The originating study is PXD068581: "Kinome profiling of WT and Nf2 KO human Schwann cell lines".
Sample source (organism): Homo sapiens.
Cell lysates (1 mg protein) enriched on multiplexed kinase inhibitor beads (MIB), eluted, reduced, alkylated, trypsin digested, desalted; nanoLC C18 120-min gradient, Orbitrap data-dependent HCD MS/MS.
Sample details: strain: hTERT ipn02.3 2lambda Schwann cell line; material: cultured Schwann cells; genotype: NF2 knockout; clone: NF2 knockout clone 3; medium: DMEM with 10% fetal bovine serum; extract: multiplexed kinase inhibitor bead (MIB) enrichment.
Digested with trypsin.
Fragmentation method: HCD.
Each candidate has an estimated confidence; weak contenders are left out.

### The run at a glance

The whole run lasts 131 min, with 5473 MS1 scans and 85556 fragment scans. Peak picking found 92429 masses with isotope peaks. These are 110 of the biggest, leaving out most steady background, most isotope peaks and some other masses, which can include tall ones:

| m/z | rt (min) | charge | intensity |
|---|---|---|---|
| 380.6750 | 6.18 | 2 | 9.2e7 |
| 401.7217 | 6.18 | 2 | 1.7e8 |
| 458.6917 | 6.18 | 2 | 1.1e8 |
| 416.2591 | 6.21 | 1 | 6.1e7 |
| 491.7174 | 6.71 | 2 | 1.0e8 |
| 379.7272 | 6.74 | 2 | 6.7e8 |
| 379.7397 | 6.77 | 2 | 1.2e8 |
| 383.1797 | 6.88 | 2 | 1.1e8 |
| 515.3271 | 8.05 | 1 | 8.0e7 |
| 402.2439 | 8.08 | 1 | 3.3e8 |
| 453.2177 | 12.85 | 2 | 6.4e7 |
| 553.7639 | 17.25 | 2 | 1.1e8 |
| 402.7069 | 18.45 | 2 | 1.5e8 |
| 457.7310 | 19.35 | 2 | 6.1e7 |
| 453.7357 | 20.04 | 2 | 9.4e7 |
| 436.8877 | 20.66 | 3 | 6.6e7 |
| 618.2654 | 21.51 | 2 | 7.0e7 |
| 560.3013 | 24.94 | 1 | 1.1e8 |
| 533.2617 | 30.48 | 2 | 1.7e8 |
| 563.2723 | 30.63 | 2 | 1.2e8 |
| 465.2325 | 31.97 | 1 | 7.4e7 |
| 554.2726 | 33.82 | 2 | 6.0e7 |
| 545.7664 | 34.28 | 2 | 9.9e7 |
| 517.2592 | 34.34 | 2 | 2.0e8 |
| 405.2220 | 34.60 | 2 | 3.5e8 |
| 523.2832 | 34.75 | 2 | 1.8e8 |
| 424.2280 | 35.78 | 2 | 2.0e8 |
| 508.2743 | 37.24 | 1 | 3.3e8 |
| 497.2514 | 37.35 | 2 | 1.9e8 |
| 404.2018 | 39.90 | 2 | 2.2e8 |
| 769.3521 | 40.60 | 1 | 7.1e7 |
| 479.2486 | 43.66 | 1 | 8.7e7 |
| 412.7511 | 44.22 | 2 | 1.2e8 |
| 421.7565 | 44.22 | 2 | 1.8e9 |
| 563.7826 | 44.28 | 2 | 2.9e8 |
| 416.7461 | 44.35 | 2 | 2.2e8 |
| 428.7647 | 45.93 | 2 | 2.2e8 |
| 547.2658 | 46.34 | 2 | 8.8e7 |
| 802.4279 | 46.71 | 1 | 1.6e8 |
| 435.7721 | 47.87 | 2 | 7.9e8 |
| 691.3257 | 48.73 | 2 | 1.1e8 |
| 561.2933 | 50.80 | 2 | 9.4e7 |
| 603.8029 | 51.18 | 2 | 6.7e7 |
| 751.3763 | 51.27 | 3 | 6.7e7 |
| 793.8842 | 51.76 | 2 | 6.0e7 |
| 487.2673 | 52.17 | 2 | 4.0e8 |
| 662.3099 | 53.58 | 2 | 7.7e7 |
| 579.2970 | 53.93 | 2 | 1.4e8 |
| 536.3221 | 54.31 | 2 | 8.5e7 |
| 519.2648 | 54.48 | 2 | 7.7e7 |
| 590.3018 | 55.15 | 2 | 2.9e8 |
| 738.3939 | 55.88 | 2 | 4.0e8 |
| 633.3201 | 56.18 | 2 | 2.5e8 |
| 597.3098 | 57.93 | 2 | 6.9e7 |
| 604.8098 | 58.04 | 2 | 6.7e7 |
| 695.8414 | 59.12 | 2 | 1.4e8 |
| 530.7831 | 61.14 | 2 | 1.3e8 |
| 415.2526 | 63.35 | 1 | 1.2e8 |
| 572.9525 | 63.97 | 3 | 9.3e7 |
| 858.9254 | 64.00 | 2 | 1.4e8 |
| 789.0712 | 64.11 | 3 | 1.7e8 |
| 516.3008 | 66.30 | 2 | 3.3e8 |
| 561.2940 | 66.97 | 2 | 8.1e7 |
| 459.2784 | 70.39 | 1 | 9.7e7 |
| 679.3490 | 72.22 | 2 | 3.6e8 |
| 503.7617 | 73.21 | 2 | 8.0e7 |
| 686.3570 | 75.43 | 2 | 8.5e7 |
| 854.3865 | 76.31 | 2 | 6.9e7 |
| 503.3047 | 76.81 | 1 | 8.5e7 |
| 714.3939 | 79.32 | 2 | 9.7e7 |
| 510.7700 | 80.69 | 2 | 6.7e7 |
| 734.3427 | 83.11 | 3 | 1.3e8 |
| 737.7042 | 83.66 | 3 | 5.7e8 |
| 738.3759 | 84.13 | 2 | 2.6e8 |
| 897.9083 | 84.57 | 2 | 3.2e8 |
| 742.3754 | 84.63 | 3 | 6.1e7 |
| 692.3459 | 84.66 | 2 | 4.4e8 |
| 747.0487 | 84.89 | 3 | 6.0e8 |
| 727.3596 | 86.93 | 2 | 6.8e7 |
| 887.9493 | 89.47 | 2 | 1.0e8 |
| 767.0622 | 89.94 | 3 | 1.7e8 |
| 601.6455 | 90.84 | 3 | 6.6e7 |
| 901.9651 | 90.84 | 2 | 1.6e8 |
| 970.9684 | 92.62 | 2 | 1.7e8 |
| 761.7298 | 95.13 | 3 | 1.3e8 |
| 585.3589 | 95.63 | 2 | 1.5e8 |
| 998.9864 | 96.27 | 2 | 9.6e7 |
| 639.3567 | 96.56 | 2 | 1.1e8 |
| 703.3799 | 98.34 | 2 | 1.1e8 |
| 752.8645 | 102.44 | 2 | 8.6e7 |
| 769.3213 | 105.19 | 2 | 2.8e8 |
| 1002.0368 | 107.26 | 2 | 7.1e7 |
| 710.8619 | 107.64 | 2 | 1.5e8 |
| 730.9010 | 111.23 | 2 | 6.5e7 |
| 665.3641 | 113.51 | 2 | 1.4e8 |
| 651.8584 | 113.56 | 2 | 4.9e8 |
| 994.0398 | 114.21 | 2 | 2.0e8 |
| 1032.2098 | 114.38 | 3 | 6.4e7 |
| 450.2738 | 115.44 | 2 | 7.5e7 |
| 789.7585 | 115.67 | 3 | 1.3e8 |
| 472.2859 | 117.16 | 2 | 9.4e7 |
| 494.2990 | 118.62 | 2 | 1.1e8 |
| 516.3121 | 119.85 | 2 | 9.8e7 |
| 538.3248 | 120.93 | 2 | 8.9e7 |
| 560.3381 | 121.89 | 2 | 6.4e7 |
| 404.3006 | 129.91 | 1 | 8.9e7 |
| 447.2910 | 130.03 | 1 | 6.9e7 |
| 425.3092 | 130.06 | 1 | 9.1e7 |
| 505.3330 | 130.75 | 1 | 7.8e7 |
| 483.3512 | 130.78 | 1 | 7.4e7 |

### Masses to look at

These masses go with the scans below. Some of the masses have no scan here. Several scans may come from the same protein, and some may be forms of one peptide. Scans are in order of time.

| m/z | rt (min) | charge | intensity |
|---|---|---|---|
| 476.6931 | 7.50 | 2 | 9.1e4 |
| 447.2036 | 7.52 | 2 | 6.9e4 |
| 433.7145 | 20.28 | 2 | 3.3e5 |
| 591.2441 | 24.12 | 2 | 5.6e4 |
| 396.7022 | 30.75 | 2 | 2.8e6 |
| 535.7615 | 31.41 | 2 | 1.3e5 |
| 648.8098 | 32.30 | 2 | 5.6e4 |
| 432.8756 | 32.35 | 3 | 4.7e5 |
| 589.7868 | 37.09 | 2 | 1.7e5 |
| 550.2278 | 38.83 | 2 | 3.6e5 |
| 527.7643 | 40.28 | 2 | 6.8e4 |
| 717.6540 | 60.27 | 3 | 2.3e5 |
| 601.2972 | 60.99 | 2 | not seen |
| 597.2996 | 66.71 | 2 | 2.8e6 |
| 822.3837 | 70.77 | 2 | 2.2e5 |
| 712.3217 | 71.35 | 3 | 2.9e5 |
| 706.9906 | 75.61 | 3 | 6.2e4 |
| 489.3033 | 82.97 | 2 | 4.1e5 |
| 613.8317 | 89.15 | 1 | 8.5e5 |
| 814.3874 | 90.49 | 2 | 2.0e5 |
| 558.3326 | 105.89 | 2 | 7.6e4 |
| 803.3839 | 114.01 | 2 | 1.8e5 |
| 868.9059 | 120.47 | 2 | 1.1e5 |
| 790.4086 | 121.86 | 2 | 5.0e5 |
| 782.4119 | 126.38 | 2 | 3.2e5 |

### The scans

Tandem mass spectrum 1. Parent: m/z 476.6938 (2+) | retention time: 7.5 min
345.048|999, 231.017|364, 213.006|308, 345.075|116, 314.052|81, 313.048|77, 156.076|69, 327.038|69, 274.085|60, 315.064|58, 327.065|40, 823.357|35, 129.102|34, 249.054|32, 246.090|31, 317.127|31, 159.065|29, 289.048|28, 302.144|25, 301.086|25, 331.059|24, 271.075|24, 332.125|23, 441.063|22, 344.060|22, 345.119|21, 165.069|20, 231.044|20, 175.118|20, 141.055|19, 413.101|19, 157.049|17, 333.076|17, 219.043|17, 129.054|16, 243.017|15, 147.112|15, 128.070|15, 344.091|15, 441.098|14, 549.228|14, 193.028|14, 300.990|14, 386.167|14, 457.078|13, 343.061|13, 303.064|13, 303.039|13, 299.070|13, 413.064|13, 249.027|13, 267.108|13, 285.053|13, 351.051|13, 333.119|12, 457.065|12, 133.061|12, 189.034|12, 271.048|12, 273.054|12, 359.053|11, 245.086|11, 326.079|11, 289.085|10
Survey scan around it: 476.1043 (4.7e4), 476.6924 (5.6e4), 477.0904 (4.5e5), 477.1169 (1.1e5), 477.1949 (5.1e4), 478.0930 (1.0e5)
Peak identities: 156.08 -> y1 +H; 386.17 -> y3 +TE; 549.23 -> y4 +Y; 267.11 -> y2-H2O
Potential peptides:
* M(+15.99)QQYTEH [35%]
* something unlisted [65%]
Protein: Ephrin type-A receptor 2 (EPHA2, P29317), if the peptide is right

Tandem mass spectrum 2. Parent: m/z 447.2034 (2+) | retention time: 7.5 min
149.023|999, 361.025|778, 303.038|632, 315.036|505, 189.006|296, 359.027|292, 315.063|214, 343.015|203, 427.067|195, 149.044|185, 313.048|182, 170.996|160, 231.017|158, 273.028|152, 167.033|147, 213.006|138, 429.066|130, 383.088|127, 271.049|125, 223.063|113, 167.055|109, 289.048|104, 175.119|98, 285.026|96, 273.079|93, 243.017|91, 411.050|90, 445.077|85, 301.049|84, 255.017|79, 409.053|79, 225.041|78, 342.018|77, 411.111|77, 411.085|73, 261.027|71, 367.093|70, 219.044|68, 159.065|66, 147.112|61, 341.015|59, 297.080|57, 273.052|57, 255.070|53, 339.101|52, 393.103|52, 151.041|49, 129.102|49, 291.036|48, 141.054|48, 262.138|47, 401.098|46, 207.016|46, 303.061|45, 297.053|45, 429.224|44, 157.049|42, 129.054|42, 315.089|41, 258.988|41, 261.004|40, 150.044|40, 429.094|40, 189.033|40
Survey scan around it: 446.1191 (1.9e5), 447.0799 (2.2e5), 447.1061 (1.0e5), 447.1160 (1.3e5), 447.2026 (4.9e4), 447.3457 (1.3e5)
Peak identities: no assignments
Potential peptides: none found

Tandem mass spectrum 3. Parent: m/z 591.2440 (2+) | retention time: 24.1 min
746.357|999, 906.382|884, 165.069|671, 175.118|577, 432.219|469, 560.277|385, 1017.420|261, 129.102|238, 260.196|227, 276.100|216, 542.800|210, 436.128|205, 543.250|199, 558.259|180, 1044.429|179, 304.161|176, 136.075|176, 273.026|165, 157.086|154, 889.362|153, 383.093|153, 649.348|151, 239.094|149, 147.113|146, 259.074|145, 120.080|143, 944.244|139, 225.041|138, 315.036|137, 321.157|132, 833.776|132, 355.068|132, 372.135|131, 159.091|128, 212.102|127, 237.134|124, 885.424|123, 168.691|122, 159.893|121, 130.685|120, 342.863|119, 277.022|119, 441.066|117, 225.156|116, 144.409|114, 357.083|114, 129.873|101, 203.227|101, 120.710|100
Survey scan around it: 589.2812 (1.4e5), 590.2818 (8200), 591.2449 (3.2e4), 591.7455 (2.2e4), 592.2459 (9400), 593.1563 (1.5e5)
Peak identities: 175.12 -> y1 +R; 304.16 -> y2 +E; 432.22 -> y3 +Q; 560.28 -> y4 +Q; 746.36 -> y5 +W; 906.38 -> y6 +C(+57.02); 276.10 -> b2 +M(+15.99)Q; 436.13 -> b3 +C(+57.02); 543.25 -> y4-NH3; 889.36 -> y6-NH3; 1017.42 -> y7-NH3; 212.10 -> b2-CH4SO; 259.07 -> b2-NH3; 372.14 -> b3-CH4SO; 159.09 -> Imm-W
Potential peptides:
* M(+15.99)QC(+57.02)WQQER [99%]
Protein: Ephrin type-A receptor 2 (EPHA2, P29317)

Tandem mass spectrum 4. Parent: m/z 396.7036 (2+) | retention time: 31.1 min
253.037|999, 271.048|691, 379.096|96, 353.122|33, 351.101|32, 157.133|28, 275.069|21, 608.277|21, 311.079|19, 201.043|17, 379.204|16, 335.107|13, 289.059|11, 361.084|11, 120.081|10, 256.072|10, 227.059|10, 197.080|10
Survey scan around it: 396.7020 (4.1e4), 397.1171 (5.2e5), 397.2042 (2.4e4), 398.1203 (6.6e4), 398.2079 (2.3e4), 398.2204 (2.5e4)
Peak identities: 379.20 -> y3 +GFR; 608.28 -> y5 +ND; 157.13 -> a2; 120.08 -> Imm-F
Potential peptides:
* AINDGFR [90%]
Protein: Ephrin type-A receptor 2 (EPHA2, P29317)

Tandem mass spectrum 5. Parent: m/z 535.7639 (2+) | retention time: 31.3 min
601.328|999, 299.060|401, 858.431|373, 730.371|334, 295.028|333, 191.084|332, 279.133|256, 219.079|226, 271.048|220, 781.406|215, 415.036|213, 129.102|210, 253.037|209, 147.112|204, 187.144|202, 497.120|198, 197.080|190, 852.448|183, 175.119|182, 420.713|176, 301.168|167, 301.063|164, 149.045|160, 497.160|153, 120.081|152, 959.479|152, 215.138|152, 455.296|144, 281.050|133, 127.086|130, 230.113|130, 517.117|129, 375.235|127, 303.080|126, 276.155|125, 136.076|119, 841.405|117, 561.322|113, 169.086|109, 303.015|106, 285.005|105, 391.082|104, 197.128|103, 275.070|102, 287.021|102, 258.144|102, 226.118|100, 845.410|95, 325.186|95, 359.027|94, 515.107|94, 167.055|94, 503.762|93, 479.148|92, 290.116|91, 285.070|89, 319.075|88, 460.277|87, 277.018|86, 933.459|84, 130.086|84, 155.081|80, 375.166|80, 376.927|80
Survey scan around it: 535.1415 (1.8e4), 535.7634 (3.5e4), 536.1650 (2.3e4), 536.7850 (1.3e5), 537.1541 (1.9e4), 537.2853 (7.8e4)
Peak identities: 147.11 -> y1 +K; 276.16 -> y2 +E; 460.28 -> y4 +AI; 561.32 -> y5 +T; 781.41 -> y7 +GY; 852.45 -> y8 +A; 219.08 -> b2 +M(+15.99)A; 290.12 -> b3 +A; 129.10 -> y1-H2O; 130.09 -> y1-NH3; 258.14 -> y2-H2O; 155.08 -> b2-CH4SO; 226.12 -> b3-CH4SO; 191.08 -> a2; 503.76 -> precursor-CH4SO²⁺; 136.08 -> Imm-Y
Potential peptides:
* M(+15.99)AAGYTAIEK [99%]
Protein: Ephrin type-A receptor 2 (EPHA2, P29317)

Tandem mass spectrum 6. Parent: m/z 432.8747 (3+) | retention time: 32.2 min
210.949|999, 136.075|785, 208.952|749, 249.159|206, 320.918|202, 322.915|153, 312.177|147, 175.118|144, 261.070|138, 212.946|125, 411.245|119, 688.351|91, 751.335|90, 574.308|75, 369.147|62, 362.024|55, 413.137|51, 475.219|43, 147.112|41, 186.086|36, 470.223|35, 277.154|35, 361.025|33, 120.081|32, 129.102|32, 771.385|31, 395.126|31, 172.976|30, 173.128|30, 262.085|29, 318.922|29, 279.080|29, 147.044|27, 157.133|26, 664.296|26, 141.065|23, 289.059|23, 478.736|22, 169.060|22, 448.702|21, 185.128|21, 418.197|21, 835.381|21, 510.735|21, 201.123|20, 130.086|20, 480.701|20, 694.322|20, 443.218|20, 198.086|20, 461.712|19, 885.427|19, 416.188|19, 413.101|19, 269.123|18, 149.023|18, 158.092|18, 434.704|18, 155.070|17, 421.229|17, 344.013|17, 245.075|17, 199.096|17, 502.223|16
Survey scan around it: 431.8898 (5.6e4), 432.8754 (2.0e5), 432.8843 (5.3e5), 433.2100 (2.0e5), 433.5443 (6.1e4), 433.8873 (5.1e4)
Peak identities: 175.12 -> y1 +R; 312.18 -> y2 +H; 411.25 -> y3 +V; 574.31 -> y4 +Y; 688.35 -> y5 +N; 835.38 -> y6 +M(+15.99); 418.20 -> y6²⁺; 475.22 -> y7²⁺ +N; 510.74 -> y8²⁺ +A; 277.15 -> b2 +YL; 158.09 -> y1-NH3; 771.39 -> y6-CH4SO; 885.43 -> y7-CH4SO; 443.22 -> y7-CH4SO²⁺; 478.74 -> y8-CH4SO²⁺; 502.22 -> y8-NH3²⁺; 249.16 -> a2; 136.08 -> Imm-Y
Potential peptides:
* YLANM(+15.99)NYVHR [99%]
Protein: Ephrin type-A receptor 2 (EPHA2, P29317)

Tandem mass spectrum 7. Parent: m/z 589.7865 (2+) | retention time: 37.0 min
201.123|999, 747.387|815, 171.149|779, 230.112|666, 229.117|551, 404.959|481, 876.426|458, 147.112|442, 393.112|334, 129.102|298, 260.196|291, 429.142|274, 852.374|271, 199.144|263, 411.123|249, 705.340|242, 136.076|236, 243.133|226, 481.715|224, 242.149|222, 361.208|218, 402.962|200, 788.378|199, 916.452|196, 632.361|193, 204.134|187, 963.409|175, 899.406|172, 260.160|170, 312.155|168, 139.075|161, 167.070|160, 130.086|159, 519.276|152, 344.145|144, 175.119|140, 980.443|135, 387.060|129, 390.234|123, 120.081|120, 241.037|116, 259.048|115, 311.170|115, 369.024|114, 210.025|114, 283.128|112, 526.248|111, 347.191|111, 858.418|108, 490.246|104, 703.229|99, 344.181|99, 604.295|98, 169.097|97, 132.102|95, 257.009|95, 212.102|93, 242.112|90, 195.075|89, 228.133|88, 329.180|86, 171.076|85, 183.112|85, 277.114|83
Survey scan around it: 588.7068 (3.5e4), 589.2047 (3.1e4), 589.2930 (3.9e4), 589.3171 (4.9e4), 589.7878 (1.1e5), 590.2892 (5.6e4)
Peak identities: 147.11 -> y1 +K; 260.20 -> y2 +I; 490.25 -> y4 +DD; 604.30 -> y5 +N; 705.34 -> y6 +T; 852.37 -> y7 +M(+15.99); 199.14 -> b2 +VV; 129.10 -> y1-H2O; 130.09 -> y1-NH3; 788.38 -> y7-CH4SO; 963.41 -> y8-NH3; 481.72 -> y8-H2O²⁺; 171.15 -> a2; 344.15 -> int(DDI)
Potential peptides:
* VVQM(+15.99)TNDDIK [99%]
Protein: Ephrin type-A receptor 2 (EPHA2, P29317)

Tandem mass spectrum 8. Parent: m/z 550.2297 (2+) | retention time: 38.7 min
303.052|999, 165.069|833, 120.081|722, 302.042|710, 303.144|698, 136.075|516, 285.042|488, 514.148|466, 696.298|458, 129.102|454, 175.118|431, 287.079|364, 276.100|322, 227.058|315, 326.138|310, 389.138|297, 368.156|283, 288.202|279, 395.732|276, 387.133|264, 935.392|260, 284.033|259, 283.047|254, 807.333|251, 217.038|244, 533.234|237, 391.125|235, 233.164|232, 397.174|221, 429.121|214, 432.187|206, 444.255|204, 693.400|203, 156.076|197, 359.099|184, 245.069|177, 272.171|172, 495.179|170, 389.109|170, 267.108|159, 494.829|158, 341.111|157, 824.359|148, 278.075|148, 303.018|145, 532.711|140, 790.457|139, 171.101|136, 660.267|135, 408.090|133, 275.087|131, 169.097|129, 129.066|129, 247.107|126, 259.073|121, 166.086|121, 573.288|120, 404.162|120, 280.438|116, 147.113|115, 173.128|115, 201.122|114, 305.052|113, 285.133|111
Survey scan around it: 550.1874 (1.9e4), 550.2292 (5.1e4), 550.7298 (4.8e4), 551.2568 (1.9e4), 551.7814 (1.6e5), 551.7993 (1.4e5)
Peak identities: 166.09 -> y1 +F; 303.14 -> y2 +H; 432.19 -> y3 +E; 533.23 -> y4 +T; 696.30 -> y5 +Y; 824.36 -> y6 +Q; 276.10 -> b2 +M(+15.99)Q; 404.16 -> b3 +Q; 285.13 -> y2-H2O; 807.33 -> y6-NH3; 935.39 -> y7-NH3; 259.07 -> b2-NH3; 387.13 -> b3-NH3; 368.16 -> int(TEH); 120.08 -> Imm-F; 136.08 -> Imm-Y
Potential peptides:
* M(+15.99)QQYTEHF [99%]
Protein: Ephrin type-A receptor 2 (EPHA2, P29317)

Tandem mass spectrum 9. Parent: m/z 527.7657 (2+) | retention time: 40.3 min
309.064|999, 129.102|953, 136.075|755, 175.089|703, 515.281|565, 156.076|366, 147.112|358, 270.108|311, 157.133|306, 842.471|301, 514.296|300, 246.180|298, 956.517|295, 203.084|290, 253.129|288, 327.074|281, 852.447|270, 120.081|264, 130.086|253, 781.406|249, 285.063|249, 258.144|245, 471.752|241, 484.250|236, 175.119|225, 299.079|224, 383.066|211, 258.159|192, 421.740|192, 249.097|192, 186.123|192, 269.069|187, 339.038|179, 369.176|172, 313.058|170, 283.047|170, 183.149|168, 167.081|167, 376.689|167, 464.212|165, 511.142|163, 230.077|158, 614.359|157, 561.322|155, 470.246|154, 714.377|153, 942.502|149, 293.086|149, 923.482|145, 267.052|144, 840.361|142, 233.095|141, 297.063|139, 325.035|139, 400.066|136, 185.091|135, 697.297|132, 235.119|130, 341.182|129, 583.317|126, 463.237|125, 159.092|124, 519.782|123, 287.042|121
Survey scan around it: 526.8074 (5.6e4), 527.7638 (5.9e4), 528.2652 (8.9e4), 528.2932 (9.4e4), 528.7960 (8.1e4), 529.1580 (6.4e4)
Against scan 5, the neutral mass is about 16.00 Da lighter. The peaks in common include that scan's y1, y5, y7 and y8. Moved by the same mass: that scan's b2 to 203.08.
Peak identities: 147.11 -> y1 +K; 561.32 -> y5; 781.41 -> y7 +GY; 852.45 -> y8 +A; 923.48 -> y9 +A; 203.08 -> b2 +MA; 129.10 -> y1-H2O; 130.09 -> y1-NH3; 258.14 -> y2-H2O; 175.09 -> a2; 136.08 -> Imm-Y
Potential peptides:
* MAAGYTAIEK [99%]
Protein: Ephrin type-A receptor 2 (EPHA2, P29317)

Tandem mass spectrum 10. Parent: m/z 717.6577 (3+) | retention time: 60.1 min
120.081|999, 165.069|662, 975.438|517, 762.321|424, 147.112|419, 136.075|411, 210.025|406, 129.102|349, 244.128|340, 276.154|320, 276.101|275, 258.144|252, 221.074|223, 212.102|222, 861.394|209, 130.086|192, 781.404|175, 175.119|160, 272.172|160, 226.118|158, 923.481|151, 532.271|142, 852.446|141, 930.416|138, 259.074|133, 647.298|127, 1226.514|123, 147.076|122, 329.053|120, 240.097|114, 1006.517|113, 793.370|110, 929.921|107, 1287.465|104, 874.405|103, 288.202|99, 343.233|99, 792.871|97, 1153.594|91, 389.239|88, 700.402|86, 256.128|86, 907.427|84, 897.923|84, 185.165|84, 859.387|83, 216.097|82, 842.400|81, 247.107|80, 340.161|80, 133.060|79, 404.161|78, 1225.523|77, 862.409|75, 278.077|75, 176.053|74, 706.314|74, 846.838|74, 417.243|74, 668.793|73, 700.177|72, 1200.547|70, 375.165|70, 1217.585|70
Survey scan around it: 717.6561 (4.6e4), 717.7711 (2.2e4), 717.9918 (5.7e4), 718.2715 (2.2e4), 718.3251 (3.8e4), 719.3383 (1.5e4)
Relative to scan 8, this peptide measures about 1051.51 Da heavier. Shared peaks include scan 8's b2 and b3. Moved by the same mass: that scan's y1 to 1217.59 (y11 here).
Peak identities: 147.11 -> y1 +K; 276.15 -> y2 +E; 389.24 -> y3 +I; 781.40 -> y7; 852.45 -> y8 +A; 923.48 -> y9 +A; 1217.59 -> y11 +FM(+15.99); 792.87 -> y14²⁺ +TEH; 874.41 -> y15²⁺ +Y; 276.10 -> b2 +M(+15.99)Q; 404.16 -> b3 +Q; 129.10 -> y1-H2O; 130.09 -> y1-NH3; 258.14 -> y2-H2O; 1006.52 -> y10-CH4SO; 1153.59 -> y11-CH4SO; 1200.55 -> y11-NH3; 842.40 -> y15-CH4SO²⁺; 929.92 -> y16-NH3²⁺; 212.10 -> b2-CH4SO; 259.07 -> b2-NH3; 340.16 -> b3-CH4SO; 120.08 -> Imm-F; 136.08 -> Imm-Y; 793.37 -> y14²⁺ 13C; 930.42 -> y16-NH3²⁺ 13C
Potential peptides:
* M(+15.99)QQYTEHFM(+15.99)AAGYTAIEK [90%]
Protein: Ephrin type-A receptor 2 (EPHA2, P29317)

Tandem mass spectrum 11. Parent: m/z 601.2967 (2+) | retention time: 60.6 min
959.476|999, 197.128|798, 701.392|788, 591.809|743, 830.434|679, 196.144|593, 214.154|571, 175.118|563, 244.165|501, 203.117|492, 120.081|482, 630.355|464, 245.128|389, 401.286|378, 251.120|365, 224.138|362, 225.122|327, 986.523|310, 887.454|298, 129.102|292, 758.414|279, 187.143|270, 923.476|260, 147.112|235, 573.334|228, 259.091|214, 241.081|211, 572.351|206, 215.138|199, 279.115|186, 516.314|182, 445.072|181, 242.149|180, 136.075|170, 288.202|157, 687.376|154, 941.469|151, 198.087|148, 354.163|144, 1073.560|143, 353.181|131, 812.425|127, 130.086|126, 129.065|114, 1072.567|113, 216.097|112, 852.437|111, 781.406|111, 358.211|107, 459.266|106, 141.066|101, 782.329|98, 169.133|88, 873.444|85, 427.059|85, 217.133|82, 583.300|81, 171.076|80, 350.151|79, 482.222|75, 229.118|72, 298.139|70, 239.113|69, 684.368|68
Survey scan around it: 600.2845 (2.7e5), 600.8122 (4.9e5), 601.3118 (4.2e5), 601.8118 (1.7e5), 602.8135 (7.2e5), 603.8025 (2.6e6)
Against scan 9, this peptide measures about 147.06 Da heavier. Shared peaks include that scan's y1, y7, y8 and y9. Shifted by that mass: scan 9's b2 to 350.15 (b3 here).
Peak identities: 147.11 -> y1 +K; 781.41 -> y7; 852.44 -> y8 +A; 923.48 -> y9 +A; 279.12 -> b2 +FM; 350.15 -> b3 +A; 129.10 -> y1-H2O; 130.09 -> y1-NH3; 251.12 -> a2; 120.08 -> Imm-F; 136.08 -> Imm-Y
Potential peptides:
* FMAAGYTAIEK [65%]
* something unlisted [35%]
Protein: Ephrin type-A receptor 2 (EPHA2, P29317), if the peptide is right

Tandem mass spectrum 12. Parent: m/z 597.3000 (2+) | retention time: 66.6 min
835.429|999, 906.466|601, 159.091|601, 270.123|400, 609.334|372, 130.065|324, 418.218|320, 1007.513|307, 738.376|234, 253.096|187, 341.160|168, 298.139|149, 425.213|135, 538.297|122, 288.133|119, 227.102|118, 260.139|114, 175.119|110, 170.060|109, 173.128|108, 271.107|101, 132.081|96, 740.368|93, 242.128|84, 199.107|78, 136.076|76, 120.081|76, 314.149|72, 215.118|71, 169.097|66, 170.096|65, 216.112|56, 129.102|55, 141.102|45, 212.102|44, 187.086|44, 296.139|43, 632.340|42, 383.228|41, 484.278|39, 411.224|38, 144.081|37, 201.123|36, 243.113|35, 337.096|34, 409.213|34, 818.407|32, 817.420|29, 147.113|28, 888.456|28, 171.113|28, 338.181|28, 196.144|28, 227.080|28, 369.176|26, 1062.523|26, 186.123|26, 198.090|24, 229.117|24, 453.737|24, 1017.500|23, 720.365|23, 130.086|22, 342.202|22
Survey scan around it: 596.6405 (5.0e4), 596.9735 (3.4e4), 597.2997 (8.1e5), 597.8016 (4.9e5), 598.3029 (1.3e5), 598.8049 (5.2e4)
Peak identities: 175.12 -> y1 +R; 338.18 -> y2 +Y; 425.21 -> y3 +S; 538.30 -> y4 +I; 609.33 -> y5 +A; 738.38 -> y6 +E; 835.43 -> y7 +P; 418.22 -> y7²⁺; 906.47 -> y8 +A; 453.74 -> y8²⁺; 1007.51 -> y9 +T; 288.13 -> b2 +WT; 720.37 -> y6-H2O; 817.42 -> y7-H2O; 818.41 -> y7-NH3; 409.21 -> y7-H2O²⁺; 888.46 -> y8-H2O; 270.12 -> b2-H2O; 341.16 -> b3-H2O; 260.14 -> a2; 141.10 -> int(AP-CO); 169.10 -> int(AP); 173.13 -> int(IS-CO); 199.11 -> int(PE-CO); 201.12 -> int(IS); 227.10 -> int(PE); 298.14 -> int(APE); 369.18 -> int(APEA); 411.22 -> int(PEAI); 136.08 -> Imm-Y; 159.09 -> Imm-W
Potential peptides:
* WTAPEAISYR [99%]
Protein: Ephrin type-A receptor 2 (EPHA2, P29317)

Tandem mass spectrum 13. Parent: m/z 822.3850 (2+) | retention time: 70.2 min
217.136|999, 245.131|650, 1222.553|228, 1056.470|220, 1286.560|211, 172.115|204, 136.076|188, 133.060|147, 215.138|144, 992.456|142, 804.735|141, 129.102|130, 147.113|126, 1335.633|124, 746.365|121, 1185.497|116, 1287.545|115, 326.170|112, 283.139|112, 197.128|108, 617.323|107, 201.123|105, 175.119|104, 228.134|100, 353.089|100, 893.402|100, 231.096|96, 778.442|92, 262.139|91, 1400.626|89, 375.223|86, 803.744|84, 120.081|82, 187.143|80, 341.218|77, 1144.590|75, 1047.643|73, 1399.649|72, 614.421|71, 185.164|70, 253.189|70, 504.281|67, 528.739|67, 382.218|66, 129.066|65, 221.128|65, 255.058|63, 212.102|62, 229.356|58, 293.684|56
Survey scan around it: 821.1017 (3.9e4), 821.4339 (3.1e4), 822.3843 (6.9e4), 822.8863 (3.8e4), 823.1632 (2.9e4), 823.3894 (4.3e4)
Peak identities: 147.11 -> y1 +K; 262.14 -> y2 +D; 375.22 -> y3 +L; 617.32 -> y6 +NGA; 746.37 -> y7 +E; 893.40 -> y8 +M(+15.99); 1056.47 -> y9 +Y; 528.74 -> y9²⁺; 1185.50 -> y10 +E; 1286.56 -> y11 +T; 1399.65 -> y12 +I; 245.13 -> b2 +MI; 129.10 -> y1-H2O; 1222.55 -> y11-CH4SO; 1335.63 -> y12-CH4SO; 217.14 -> a2; 129.07 -> int(GA); 187.14 -> int(IT-CO); 197.13 -> int(IT-H2O); 215.14 -> int(IT); 231.10 -> int(TE); 136.08 -> Imm-Y
Potential peptides:
* MIITEYM(+15.99)ENGALDK [99%]
Protein: Ephrin type-A receptor 2 (EPHA2, P29317)

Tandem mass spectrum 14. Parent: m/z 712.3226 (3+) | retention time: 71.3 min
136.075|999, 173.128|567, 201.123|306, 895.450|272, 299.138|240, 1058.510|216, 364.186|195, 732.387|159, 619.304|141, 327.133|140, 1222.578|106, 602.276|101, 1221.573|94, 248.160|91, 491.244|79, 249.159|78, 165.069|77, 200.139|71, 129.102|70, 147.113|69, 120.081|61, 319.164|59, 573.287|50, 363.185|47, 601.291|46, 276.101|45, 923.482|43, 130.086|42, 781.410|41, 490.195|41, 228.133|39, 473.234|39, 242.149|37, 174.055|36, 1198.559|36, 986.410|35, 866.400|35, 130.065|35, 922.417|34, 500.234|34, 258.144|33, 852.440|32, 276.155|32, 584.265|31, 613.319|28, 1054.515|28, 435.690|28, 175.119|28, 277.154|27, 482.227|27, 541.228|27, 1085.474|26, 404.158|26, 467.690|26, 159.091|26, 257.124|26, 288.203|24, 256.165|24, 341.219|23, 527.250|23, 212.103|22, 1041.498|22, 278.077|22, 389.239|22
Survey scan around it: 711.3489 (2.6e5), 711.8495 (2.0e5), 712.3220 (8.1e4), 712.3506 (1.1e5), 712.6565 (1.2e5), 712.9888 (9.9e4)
Compared with scan 10, this peptide measures about 16.01 Da lighter. Shared peaks include scan 10's b2, b3, y1, y2, y3, y7, y8 and y9. Moved by the same mass, divided by the ion's charge: that scan's y15²⁺ to 866.40.
Peak identities: 147.11 -> y1 +K; 276.16 -> y2 +E; 389.24 -> y3 +I; 781.41 -> y7; 852.44 -> y8 +A; 923.48 -> y9 +A; 1054.52 -> y10 +M; 601.29 -> y11²⁺ +F; 866.40 -> y15²⁺; 276.10 -> b2 +M(+15.99)Q; 404.16 -> b3 +Q; 467.69 -> b7²⁺; 541.23 -> b8²⁺ +F; 129.10 -> y1-H2O; 130.09 -> y1-NH3; 258.14 -> y2-H2O; 212.10 -> b2-CH4SO; 986.41 -> b17-NH3²⁺; 120.08 -> Imm-F; 136.08 -> Imm-Y
Potential peptides:
* M(+15.99)QQYTEHFMAAGYTAIEK [99%]
Protein: Ephrin type-A receptor 2 (EPHA2, P29317)

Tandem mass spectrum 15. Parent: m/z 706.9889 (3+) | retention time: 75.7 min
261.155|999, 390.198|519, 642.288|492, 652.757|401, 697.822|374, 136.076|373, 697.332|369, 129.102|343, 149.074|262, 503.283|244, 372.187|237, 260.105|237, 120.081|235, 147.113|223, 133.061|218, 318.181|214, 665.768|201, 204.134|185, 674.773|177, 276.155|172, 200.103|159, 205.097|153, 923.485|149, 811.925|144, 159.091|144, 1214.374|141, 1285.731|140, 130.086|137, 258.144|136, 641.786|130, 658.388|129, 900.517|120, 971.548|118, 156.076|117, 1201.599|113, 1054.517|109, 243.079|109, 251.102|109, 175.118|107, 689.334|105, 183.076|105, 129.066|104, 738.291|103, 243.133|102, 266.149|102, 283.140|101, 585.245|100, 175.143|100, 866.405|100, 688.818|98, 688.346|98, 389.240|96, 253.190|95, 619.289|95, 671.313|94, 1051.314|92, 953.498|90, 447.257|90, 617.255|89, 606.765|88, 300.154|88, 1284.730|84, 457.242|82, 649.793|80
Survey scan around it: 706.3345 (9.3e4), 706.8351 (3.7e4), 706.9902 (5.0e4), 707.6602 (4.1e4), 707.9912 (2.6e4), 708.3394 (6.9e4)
Compared with scan 14, this peptide measures about 16.00 Da lighter. Shared peaks include that scan's y1, y2, y3, y9, y10 and y15²⁺. Shifted by that mass: that scan's b2 to 260.11.
Peak identities: 147.11 -> y1 +K; 276.16 -> y2 +E; 389.24 -> y3 +I; 923.49 -> y9; 1054.52 -> y10 +M; 1201.60 -> y11 +F; 866.41 -> y15²⁺; 260.11 -> b2 +MQ; 129.10 -> y1-H2O; 130.09 -> y1-NH3; 258.14 -> y2-H2O; 243.08 -> b2-NH3; 120.08 -> Imm-F; 136.08 -> Imm-Y
Potential peptides:
* MQQYTEHFMAAGYTAIEK [90%]
Protein: Ephrin type-A receptor 2 (EPHA2, P29317)

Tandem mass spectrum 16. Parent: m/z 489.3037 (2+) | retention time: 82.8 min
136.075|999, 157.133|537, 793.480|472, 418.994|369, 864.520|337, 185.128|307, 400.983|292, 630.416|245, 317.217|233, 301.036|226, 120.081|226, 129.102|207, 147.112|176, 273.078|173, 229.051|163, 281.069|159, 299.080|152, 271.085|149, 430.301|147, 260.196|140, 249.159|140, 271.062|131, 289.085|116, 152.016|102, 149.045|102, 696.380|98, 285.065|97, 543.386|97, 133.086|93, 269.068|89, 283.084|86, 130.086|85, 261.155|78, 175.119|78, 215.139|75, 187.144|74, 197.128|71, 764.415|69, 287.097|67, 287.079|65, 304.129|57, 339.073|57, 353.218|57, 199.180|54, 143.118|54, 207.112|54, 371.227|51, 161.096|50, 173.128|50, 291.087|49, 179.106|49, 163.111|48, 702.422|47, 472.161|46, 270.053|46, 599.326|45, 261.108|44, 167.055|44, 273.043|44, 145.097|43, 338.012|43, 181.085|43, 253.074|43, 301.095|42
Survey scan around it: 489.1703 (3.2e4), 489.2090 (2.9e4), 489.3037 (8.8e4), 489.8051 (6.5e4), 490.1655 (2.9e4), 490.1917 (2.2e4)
Peak identities: 147.11 -> y1 +K; 260.20 -> y2 +L; 317.22 -> y3 +G; 430.30 -> y4 +L; 543.39 -> y5 +L; 630.42 -> y6 +S; 793.48 -> y7 +Y; 864.52 -> y8 +A; 185.13 -> b2 +IA; 129.10 -> y1-H2O; 130.09 -> y1-NH3; 157.13 -> a2; 371.23 -> int(SLLG); 136.08 -> Imm-Y
Potential peptides:
* IAYSLLGLK [99%]
Protein: Ephrin type-A receptor 2 (EPHA2, P29317)

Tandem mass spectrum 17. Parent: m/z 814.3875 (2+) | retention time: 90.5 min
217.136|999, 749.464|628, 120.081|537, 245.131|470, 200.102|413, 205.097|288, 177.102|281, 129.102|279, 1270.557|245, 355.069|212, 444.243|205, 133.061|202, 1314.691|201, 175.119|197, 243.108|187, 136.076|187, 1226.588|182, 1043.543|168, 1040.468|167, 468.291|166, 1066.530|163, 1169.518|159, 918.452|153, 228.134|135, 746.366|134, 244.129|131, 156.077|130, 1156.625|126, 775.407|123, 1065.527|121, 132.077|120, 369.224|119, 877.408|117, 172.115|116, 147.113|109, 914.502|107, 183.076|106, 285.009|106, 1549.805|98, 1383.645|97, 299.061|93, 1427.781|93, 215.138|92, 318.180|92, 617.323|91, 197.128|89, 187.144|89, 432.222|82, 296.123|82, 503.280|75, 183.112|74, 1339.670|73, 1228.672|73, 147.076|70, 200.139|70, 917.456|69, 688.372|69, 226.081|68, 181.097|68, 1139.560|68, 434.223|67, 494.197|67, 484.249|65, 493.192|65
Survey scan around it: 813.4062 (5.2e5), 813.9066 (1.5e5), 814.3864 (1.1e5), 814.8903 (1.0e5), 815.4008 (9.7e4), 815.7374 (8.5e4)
Against scan 13, the neutral mass is about 15.99 Da lighter. Recurring here: that scan's b2, y1, y6 and y7. Shifted by that mass: that scan's y8 to 877.41, y9 to 1040.47, y10 to 1169.52, y11 to 1270.56, y12 to 1383.65.
Peak identities: 147.11 -> y1 +K; 503.28 -> y5; 617.32 -> y6 +N; 746.37 -> y7 +E; 877.41 -> y8 +M; 1040.47 -> y9 +Y; 1169.52 -> y10 +E; 1270.56 -> y11 +T; 1383.65 -> y12 +I; 245.13 -> b2 +MI; 129.10 -> y1-H2O; 244.13 -> y2-H2O; 217.14 -> a2; 243.11 -> int(NGA); 136.08 -> Imm-Y
Potential peptides:
* MIITEYMENGALDK [99%]
Protein: Ephrin type-A receptor 2 (EPHA2, P29317)

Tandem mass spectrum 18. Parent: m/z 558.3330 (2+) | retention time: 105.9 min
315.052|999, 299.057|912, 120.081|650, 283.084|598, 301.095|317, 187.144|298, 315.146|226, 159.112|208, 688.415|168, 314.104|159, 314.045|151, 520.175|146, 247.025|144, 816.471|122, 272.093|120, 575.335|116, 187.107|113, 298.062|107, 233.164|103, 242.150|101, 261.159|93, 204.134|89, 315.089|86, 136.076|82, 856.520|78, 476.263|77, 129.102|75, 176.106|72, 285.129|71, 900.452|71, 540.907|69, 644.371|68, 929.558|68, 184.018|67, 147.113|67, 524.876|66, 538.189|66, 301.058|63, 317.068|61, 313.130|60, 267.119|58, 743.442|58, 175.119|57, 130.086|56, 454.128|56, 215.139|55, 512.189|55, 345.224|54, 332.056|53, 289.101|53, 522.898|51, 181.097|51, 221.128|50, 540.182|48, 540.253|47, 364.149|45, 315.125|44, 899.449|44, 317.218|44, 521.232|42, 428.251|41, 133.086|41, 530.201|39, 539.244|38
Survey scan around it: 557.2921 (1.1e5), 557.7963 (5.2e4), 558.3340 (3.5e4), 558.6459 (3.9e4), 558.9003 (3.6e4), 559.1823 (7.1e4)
Peak identities: 175.12 -> y1 +R; 476.26 -> y4 +GML; 575.34 -> y5 +V; 688.42 -> y6 +L; 816.47 -> y7 +Q; 929.56 -> y8 +L; 187.11 -> b2 +SV; 428.25 -> b4 +LQ; 159.11 -> a2
Potential peptides:
* SVLQLVGMLR [90%]
Protein: Ephrin type-A receptor 2 (EPHA2, P29317)

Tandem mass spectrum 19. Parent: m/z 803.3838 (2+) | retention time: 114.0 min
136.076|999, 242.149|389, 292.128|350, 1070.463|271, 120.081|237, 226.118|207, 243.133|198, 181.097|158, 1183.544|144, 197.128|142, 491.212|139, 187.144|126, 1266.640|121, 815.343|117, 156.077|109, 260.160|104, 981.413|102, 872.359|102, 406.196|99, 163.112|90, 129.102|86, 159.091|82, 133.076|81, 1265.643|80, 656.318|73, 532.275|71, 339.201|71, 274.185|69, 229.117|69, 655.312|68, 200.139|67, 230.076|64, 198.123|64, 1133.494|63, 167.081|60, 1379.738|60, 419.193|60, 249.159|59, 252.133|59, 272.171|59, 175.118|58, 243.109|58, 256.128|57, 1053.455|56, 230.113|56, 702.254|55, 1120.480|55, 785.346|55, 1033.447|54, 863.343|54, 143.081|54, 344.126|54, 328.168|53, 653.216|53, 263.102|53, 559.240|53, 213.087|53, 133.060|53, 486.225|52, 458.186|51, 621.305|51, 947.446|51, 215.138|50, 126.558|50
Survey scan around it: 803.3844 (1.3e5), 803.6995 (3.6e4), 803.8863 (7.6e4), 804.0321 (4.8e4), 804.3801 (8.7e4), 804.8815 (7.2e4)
Peak identities: 260.16 -> y2 +QL; 655.31 -> b6; 815.34 -> b7 +C(+57.02); 1070.46 -> b10 +PSA; 1183.54 -> b11 +I; 242.15 -> y2-H2O; 243.13 -> y2-NH3; 406.20 -> y3-NH3; 981.41 -> b9-H2O; 256.13 -> int(PSA); 344.13 -> int(PMD); 532.28 -> int(PSAIY); 702.25 -> int(PTPMDC(+57.02)); 136.08 -> Imm-Y
Potential peptides:
* LPTPMDC(+57.02)PSAIYQL [85%]
* something unlisted [15%]
Protein: Ephrin type-A receptor 2 (EPHA2, P29317)

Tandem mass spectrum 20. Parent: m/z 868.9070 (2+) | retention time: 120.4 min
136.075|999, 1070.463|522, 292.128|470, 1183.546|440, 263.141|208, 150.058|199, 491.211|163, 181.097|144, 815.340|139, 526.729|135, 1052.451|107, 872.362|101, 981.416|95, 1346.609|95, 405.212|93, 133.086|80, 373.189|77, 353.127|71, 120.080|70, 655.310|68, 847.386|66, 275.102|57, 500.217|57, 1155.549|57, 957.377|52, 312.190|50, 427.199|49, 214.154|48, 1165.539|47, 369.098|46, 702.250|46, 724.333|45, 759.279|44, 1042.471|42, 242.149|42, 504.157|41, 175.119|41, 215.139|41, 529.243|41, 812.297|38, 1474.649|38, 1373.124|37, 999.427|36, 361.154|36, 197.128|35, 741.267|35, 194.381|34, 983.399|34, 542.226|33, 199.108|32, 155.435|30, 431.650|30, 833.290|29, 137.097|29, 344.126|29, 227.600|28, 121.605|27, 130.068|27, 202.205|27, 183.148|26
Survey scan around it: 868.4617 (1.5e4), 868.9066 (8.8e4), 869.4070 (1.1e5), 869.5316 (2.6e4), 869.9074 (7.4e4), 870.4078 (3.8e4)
Compared with scan 19, the neutral mass is about 131.05 Da heavier. Recurring here: scan 19's b6, b7, b10 and b11.
Peak identities: 150.06 -> y1 +M; 263.14 -> y2 +L; 312.19 -> b3 +LPT; 655.31 -> b6 +PMD; 815.34 -> b7 +C(+57.02); 999.43 -> b9 +PS; 1070.46 -> b10 +A; 1183.55 -> b11 +I; 1346.61 -> b12 +Y; 373.19 -> y3-H2O; 981.42 -> b9-H2O; 1052.45 -> b10-H2O; 1165.54 -> b11-H2O; 183.15 -> a2; 1042.47 -> a10; 1155.55 -> a11; 181.10 -> int(PT-H2O); 199.11 -> int(PT); 214.15 -> int(QL-CO); 242.15 -> int(QL); 292.13 -> int(YQ); 344.13 -> int(PMD); 405.21 -> int(IYQ); 427.20 -> int(PTPM); 504.16 -> int(PMDC(+57.02)); 542.23 -> int(PTPMD); 136.08 -> Imm-Y
Potential peptides:
* LPTPMDC(+57.02)PSAIYQLM [98%]
Protein: Ephrin type-A receptor 2 (EPHA2, P29317)

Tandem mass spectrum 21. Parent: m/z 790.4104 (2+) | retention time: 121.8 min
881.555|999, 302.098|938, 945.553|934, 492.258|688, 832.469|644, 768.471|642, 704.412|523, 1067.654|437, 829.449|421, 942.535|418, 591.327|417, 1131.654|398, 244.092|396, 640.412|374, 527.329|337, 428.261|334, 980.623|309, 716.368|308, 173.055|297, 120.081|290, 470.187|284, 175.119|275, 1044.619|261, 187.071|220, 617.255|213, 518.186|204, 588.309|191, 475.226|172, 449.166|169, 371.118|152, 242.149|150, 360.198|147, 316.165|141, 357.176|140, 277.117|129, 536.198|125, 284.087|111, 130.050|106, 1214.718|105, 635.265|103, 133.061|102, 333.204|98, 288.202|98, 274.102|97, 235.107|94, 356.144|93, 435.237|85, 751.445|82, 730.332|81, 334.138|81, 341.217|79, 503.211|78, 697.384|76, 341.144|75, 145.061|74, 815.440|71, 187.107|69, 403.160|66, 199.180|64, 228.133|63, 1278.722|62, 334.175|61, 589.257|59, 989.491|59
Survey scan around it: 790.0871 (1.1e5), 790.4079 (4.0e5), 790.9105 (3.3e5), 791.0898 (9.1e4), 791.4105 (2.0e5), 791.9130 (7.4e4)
Peak identities: 175.12 -> y1 +R; 288.20 -> y2 +L; 435.24 -> y3 +M(+15.99); 492.26 -> y4 +G; 591.33 -> y5 +V; 704.41 -> y6 +L; 832.47 -> y7 +Q; 945.55 -> y8 +L; 1044.62 -> y9 +V; 1131.65 -> y10 +S; 1278.72 -> y11 +F; 173.06 -> b2 +DG; 302.10 -> b3 +E; 449.17 -> b4 +F; 536.20 -> b5 +S; 635.27 -> b6 +V; 989.49 -> b9 +LQL; 428.26 -> y4-CH4SO; 527.33 -> y5-CH4SO; 640.41 -> y6-CH4SO; 768.47 -> y7-CH4SO; 815.44 -> y7-NH3; 881.56 -> y8-CH4SO; 980.62 -> y9-CH4SO; 1067.65 -> y10-CH4SO; 1214.72 -> y11-CH4SO; 284.09 -> b3-H2O; 518.19 -> b5-H2O; 617.26 -> b6-H2O; 730.33 -> b7-H2O; 145.06 -> a2; 274.10 -> a3; 187.07 -> int(GE); 187.11 -> int(SV); 235.11 -> int(FS); 242.15 -> int(LQ); 277.12 -> int(EF); 316.17 -> int(FSV-H2O); 334.14 -> int(GEF); 334.18 -> int(FSV); 341.22 -> int(VLQ); 120.08 -> Imm-F
Potential peptides:
* DGEFSVLQLVGM(+15.99)LR [99%]
Protein: Ephrin type-A receptor 2 (EPHA2, P29317)

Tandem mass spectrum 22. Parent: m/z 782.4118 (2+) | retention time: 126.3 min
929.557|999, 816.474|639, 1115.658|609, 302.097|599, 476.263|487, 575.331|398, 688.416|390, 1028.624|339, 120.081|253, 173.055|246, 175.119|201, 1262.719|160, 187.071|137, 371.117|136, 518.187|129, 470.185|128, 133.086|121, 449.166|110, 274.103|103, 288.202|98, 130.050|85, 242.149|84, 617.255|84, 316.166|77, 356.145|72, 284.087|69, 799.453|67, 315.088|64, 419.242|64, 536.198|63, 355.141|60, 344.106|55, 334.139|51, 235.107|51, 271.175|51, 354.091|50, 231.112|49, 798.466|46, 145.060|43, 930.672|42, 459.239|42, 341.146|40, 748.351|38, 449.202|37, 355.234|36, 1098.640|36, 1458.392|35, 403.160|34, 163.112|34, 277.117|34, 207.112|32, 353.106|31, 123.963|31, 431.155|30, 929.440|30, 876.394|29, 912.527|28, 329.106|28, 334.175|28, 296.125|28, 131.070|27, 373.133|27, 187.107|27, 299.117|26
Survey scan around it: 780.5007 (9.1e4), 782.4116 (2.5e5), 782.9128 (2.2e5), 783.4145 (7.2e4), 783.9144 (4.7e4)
Compared with scan 21, this peptide measures about 16.00 Da lighter. The peaks in common include scan 21's b2, b3, b4, b5, y1 and y2. Moved by the same mass: scan 21's y3 to 419.24, y4 to 476.26, y5 to 575.33, y6 to 688.42, y7 to 816.47.
Peak identities: 175.12 -> y1 +R; 288.20 -> y2 +L; 419.24 -> y3 +M; 476.26 -> y4 +G; 575.33 -> y5 +V; 688.42 -> y6 +L; 816.47 -> y7 +Q; 929.56 -> y8 +L; 1028.62 -> y9 +V; 1115.66 -> y10 +S; 1262.72 -> y11 +F; 173.06 -> b2 +DG; 302.10 -> b3 +E; 449.17 -> b4 +F; 536.20 -> b5 +S; 748.35 -> b7 +VL; 271.18 -> y2-NH3; 459.24 -> y4-NH3; 799.45 -> y7-NH3; 912.53 -> y8-NH3; 1098.64 -> y10-NH3; 284.09 -> b3-H2O; 431.16 -> b4-H2O; 518.19 -> b5-H2O; 617.26 -> b6-H2O; 145.06 -> a2; 274.10 -> a3; 187.07 -> int(GE); 187.11 -> int(SV); 207.11 -> int(FS-CO); 235.11 -> int(FS); 242.15 -> int(LQ); 277.12 -> int(EF); 316.17 -> int(FSV-H2O); 334.14 -> int(GEF); 334.18 -> int(FSV); 355.23 -> int(LQL); 120.08 -> Imm-F
Potential peptides:
* DGEFSVLQLVGMLR [99%]
Protein: Ephrin type-A receptor 2 (EPHA2, P29317)

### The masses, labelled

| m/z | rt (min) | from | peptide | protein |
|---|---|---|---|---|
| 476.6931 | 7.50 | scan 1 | M(+15.99)QQYTEH (only a guess) | EPHA2, if the peptide is right |
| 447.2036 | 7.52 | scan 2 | unlabelled | - |
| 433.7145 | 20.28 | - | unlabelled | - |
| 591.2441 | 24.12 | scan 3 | M(+15.99)QC(+57.02)WQQER | EPHA2 |
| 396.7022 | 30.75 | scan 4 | AINDGFR | EPHA2 |
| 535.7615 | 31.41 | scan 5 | M(+15.99)AAGYTAIEK | EPHA2 |
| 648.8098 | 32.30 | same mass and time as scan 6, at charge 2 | YLANM(+15.99)NYVHR | EPHA2 |
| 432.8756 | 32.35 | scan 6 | YLANM(+15.99)NYVHR | EPHA2 |
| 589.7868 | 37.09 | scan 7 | VVQM(+15.99)TNDDIK | EPHA2 |
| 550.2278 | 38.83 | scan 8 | M(+15.99)QQYTEHF | EPHA2 |
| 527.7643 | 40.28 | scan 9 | MAAGYTAIEK | EPHA2 |
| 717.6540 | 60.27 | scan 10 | M(+15.99)QQYTEHFM(+15.99)AAGYTAIEK | EPHA2 |
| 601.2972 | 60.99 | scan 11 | FMAAGYTAIEK (uncertain) | EPHA2, if the peptide is right |
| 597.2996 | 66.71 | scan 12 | WTAPEAISYR | EPHA2 |
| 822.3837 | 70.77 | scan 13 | MIITEYM(+15.99)ENGALDK | EPHA2 |
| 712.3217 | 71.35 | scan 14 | M(+15.99)QQYTEHFMAAGYTAIEK | EPHA2 |
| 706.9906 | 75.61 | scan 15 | MQQYTEHFMAAGYTAIEK | EPHA2 |
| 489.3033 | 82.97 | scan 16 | IAYSLLGLK | EPHA2 |
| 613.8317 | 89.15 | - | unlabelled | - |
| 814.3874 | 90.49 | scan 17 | MIITEYMENGALDK | EPHA2 |
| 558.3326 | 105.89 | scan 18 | SVLQLVGMLR | EPHA2 |
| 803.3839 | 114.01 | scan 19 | LPTPMDC(+57.02)PSAIYQL | EPHA2 |
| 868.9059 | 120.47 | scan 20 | LPTPMDC(+57.02)PSAIYQLM | EPHA2 |
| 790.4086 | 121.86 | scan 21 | DGEFSVLQLVGM(+15.99)LR | EPHA2 |
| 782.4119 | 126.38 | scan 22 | DGEFSVLQLVGMLR | EPHA2 |

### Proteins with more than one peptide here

- Scans 3, 4, 5, 6, 7, 8, 9, 10, 12, 13, 14, 15, 16, 17, 18, 19, 20, 21 and 22: 14 peptides of Ephrin type-A receptor 2 (EPHA2, P29317). These scans cover residues 689-702, 708-721, 729-738, 783-792, 829-858, 918-945 and 958-966 of its 976 residues. Scans 1 and 11 may belong here too.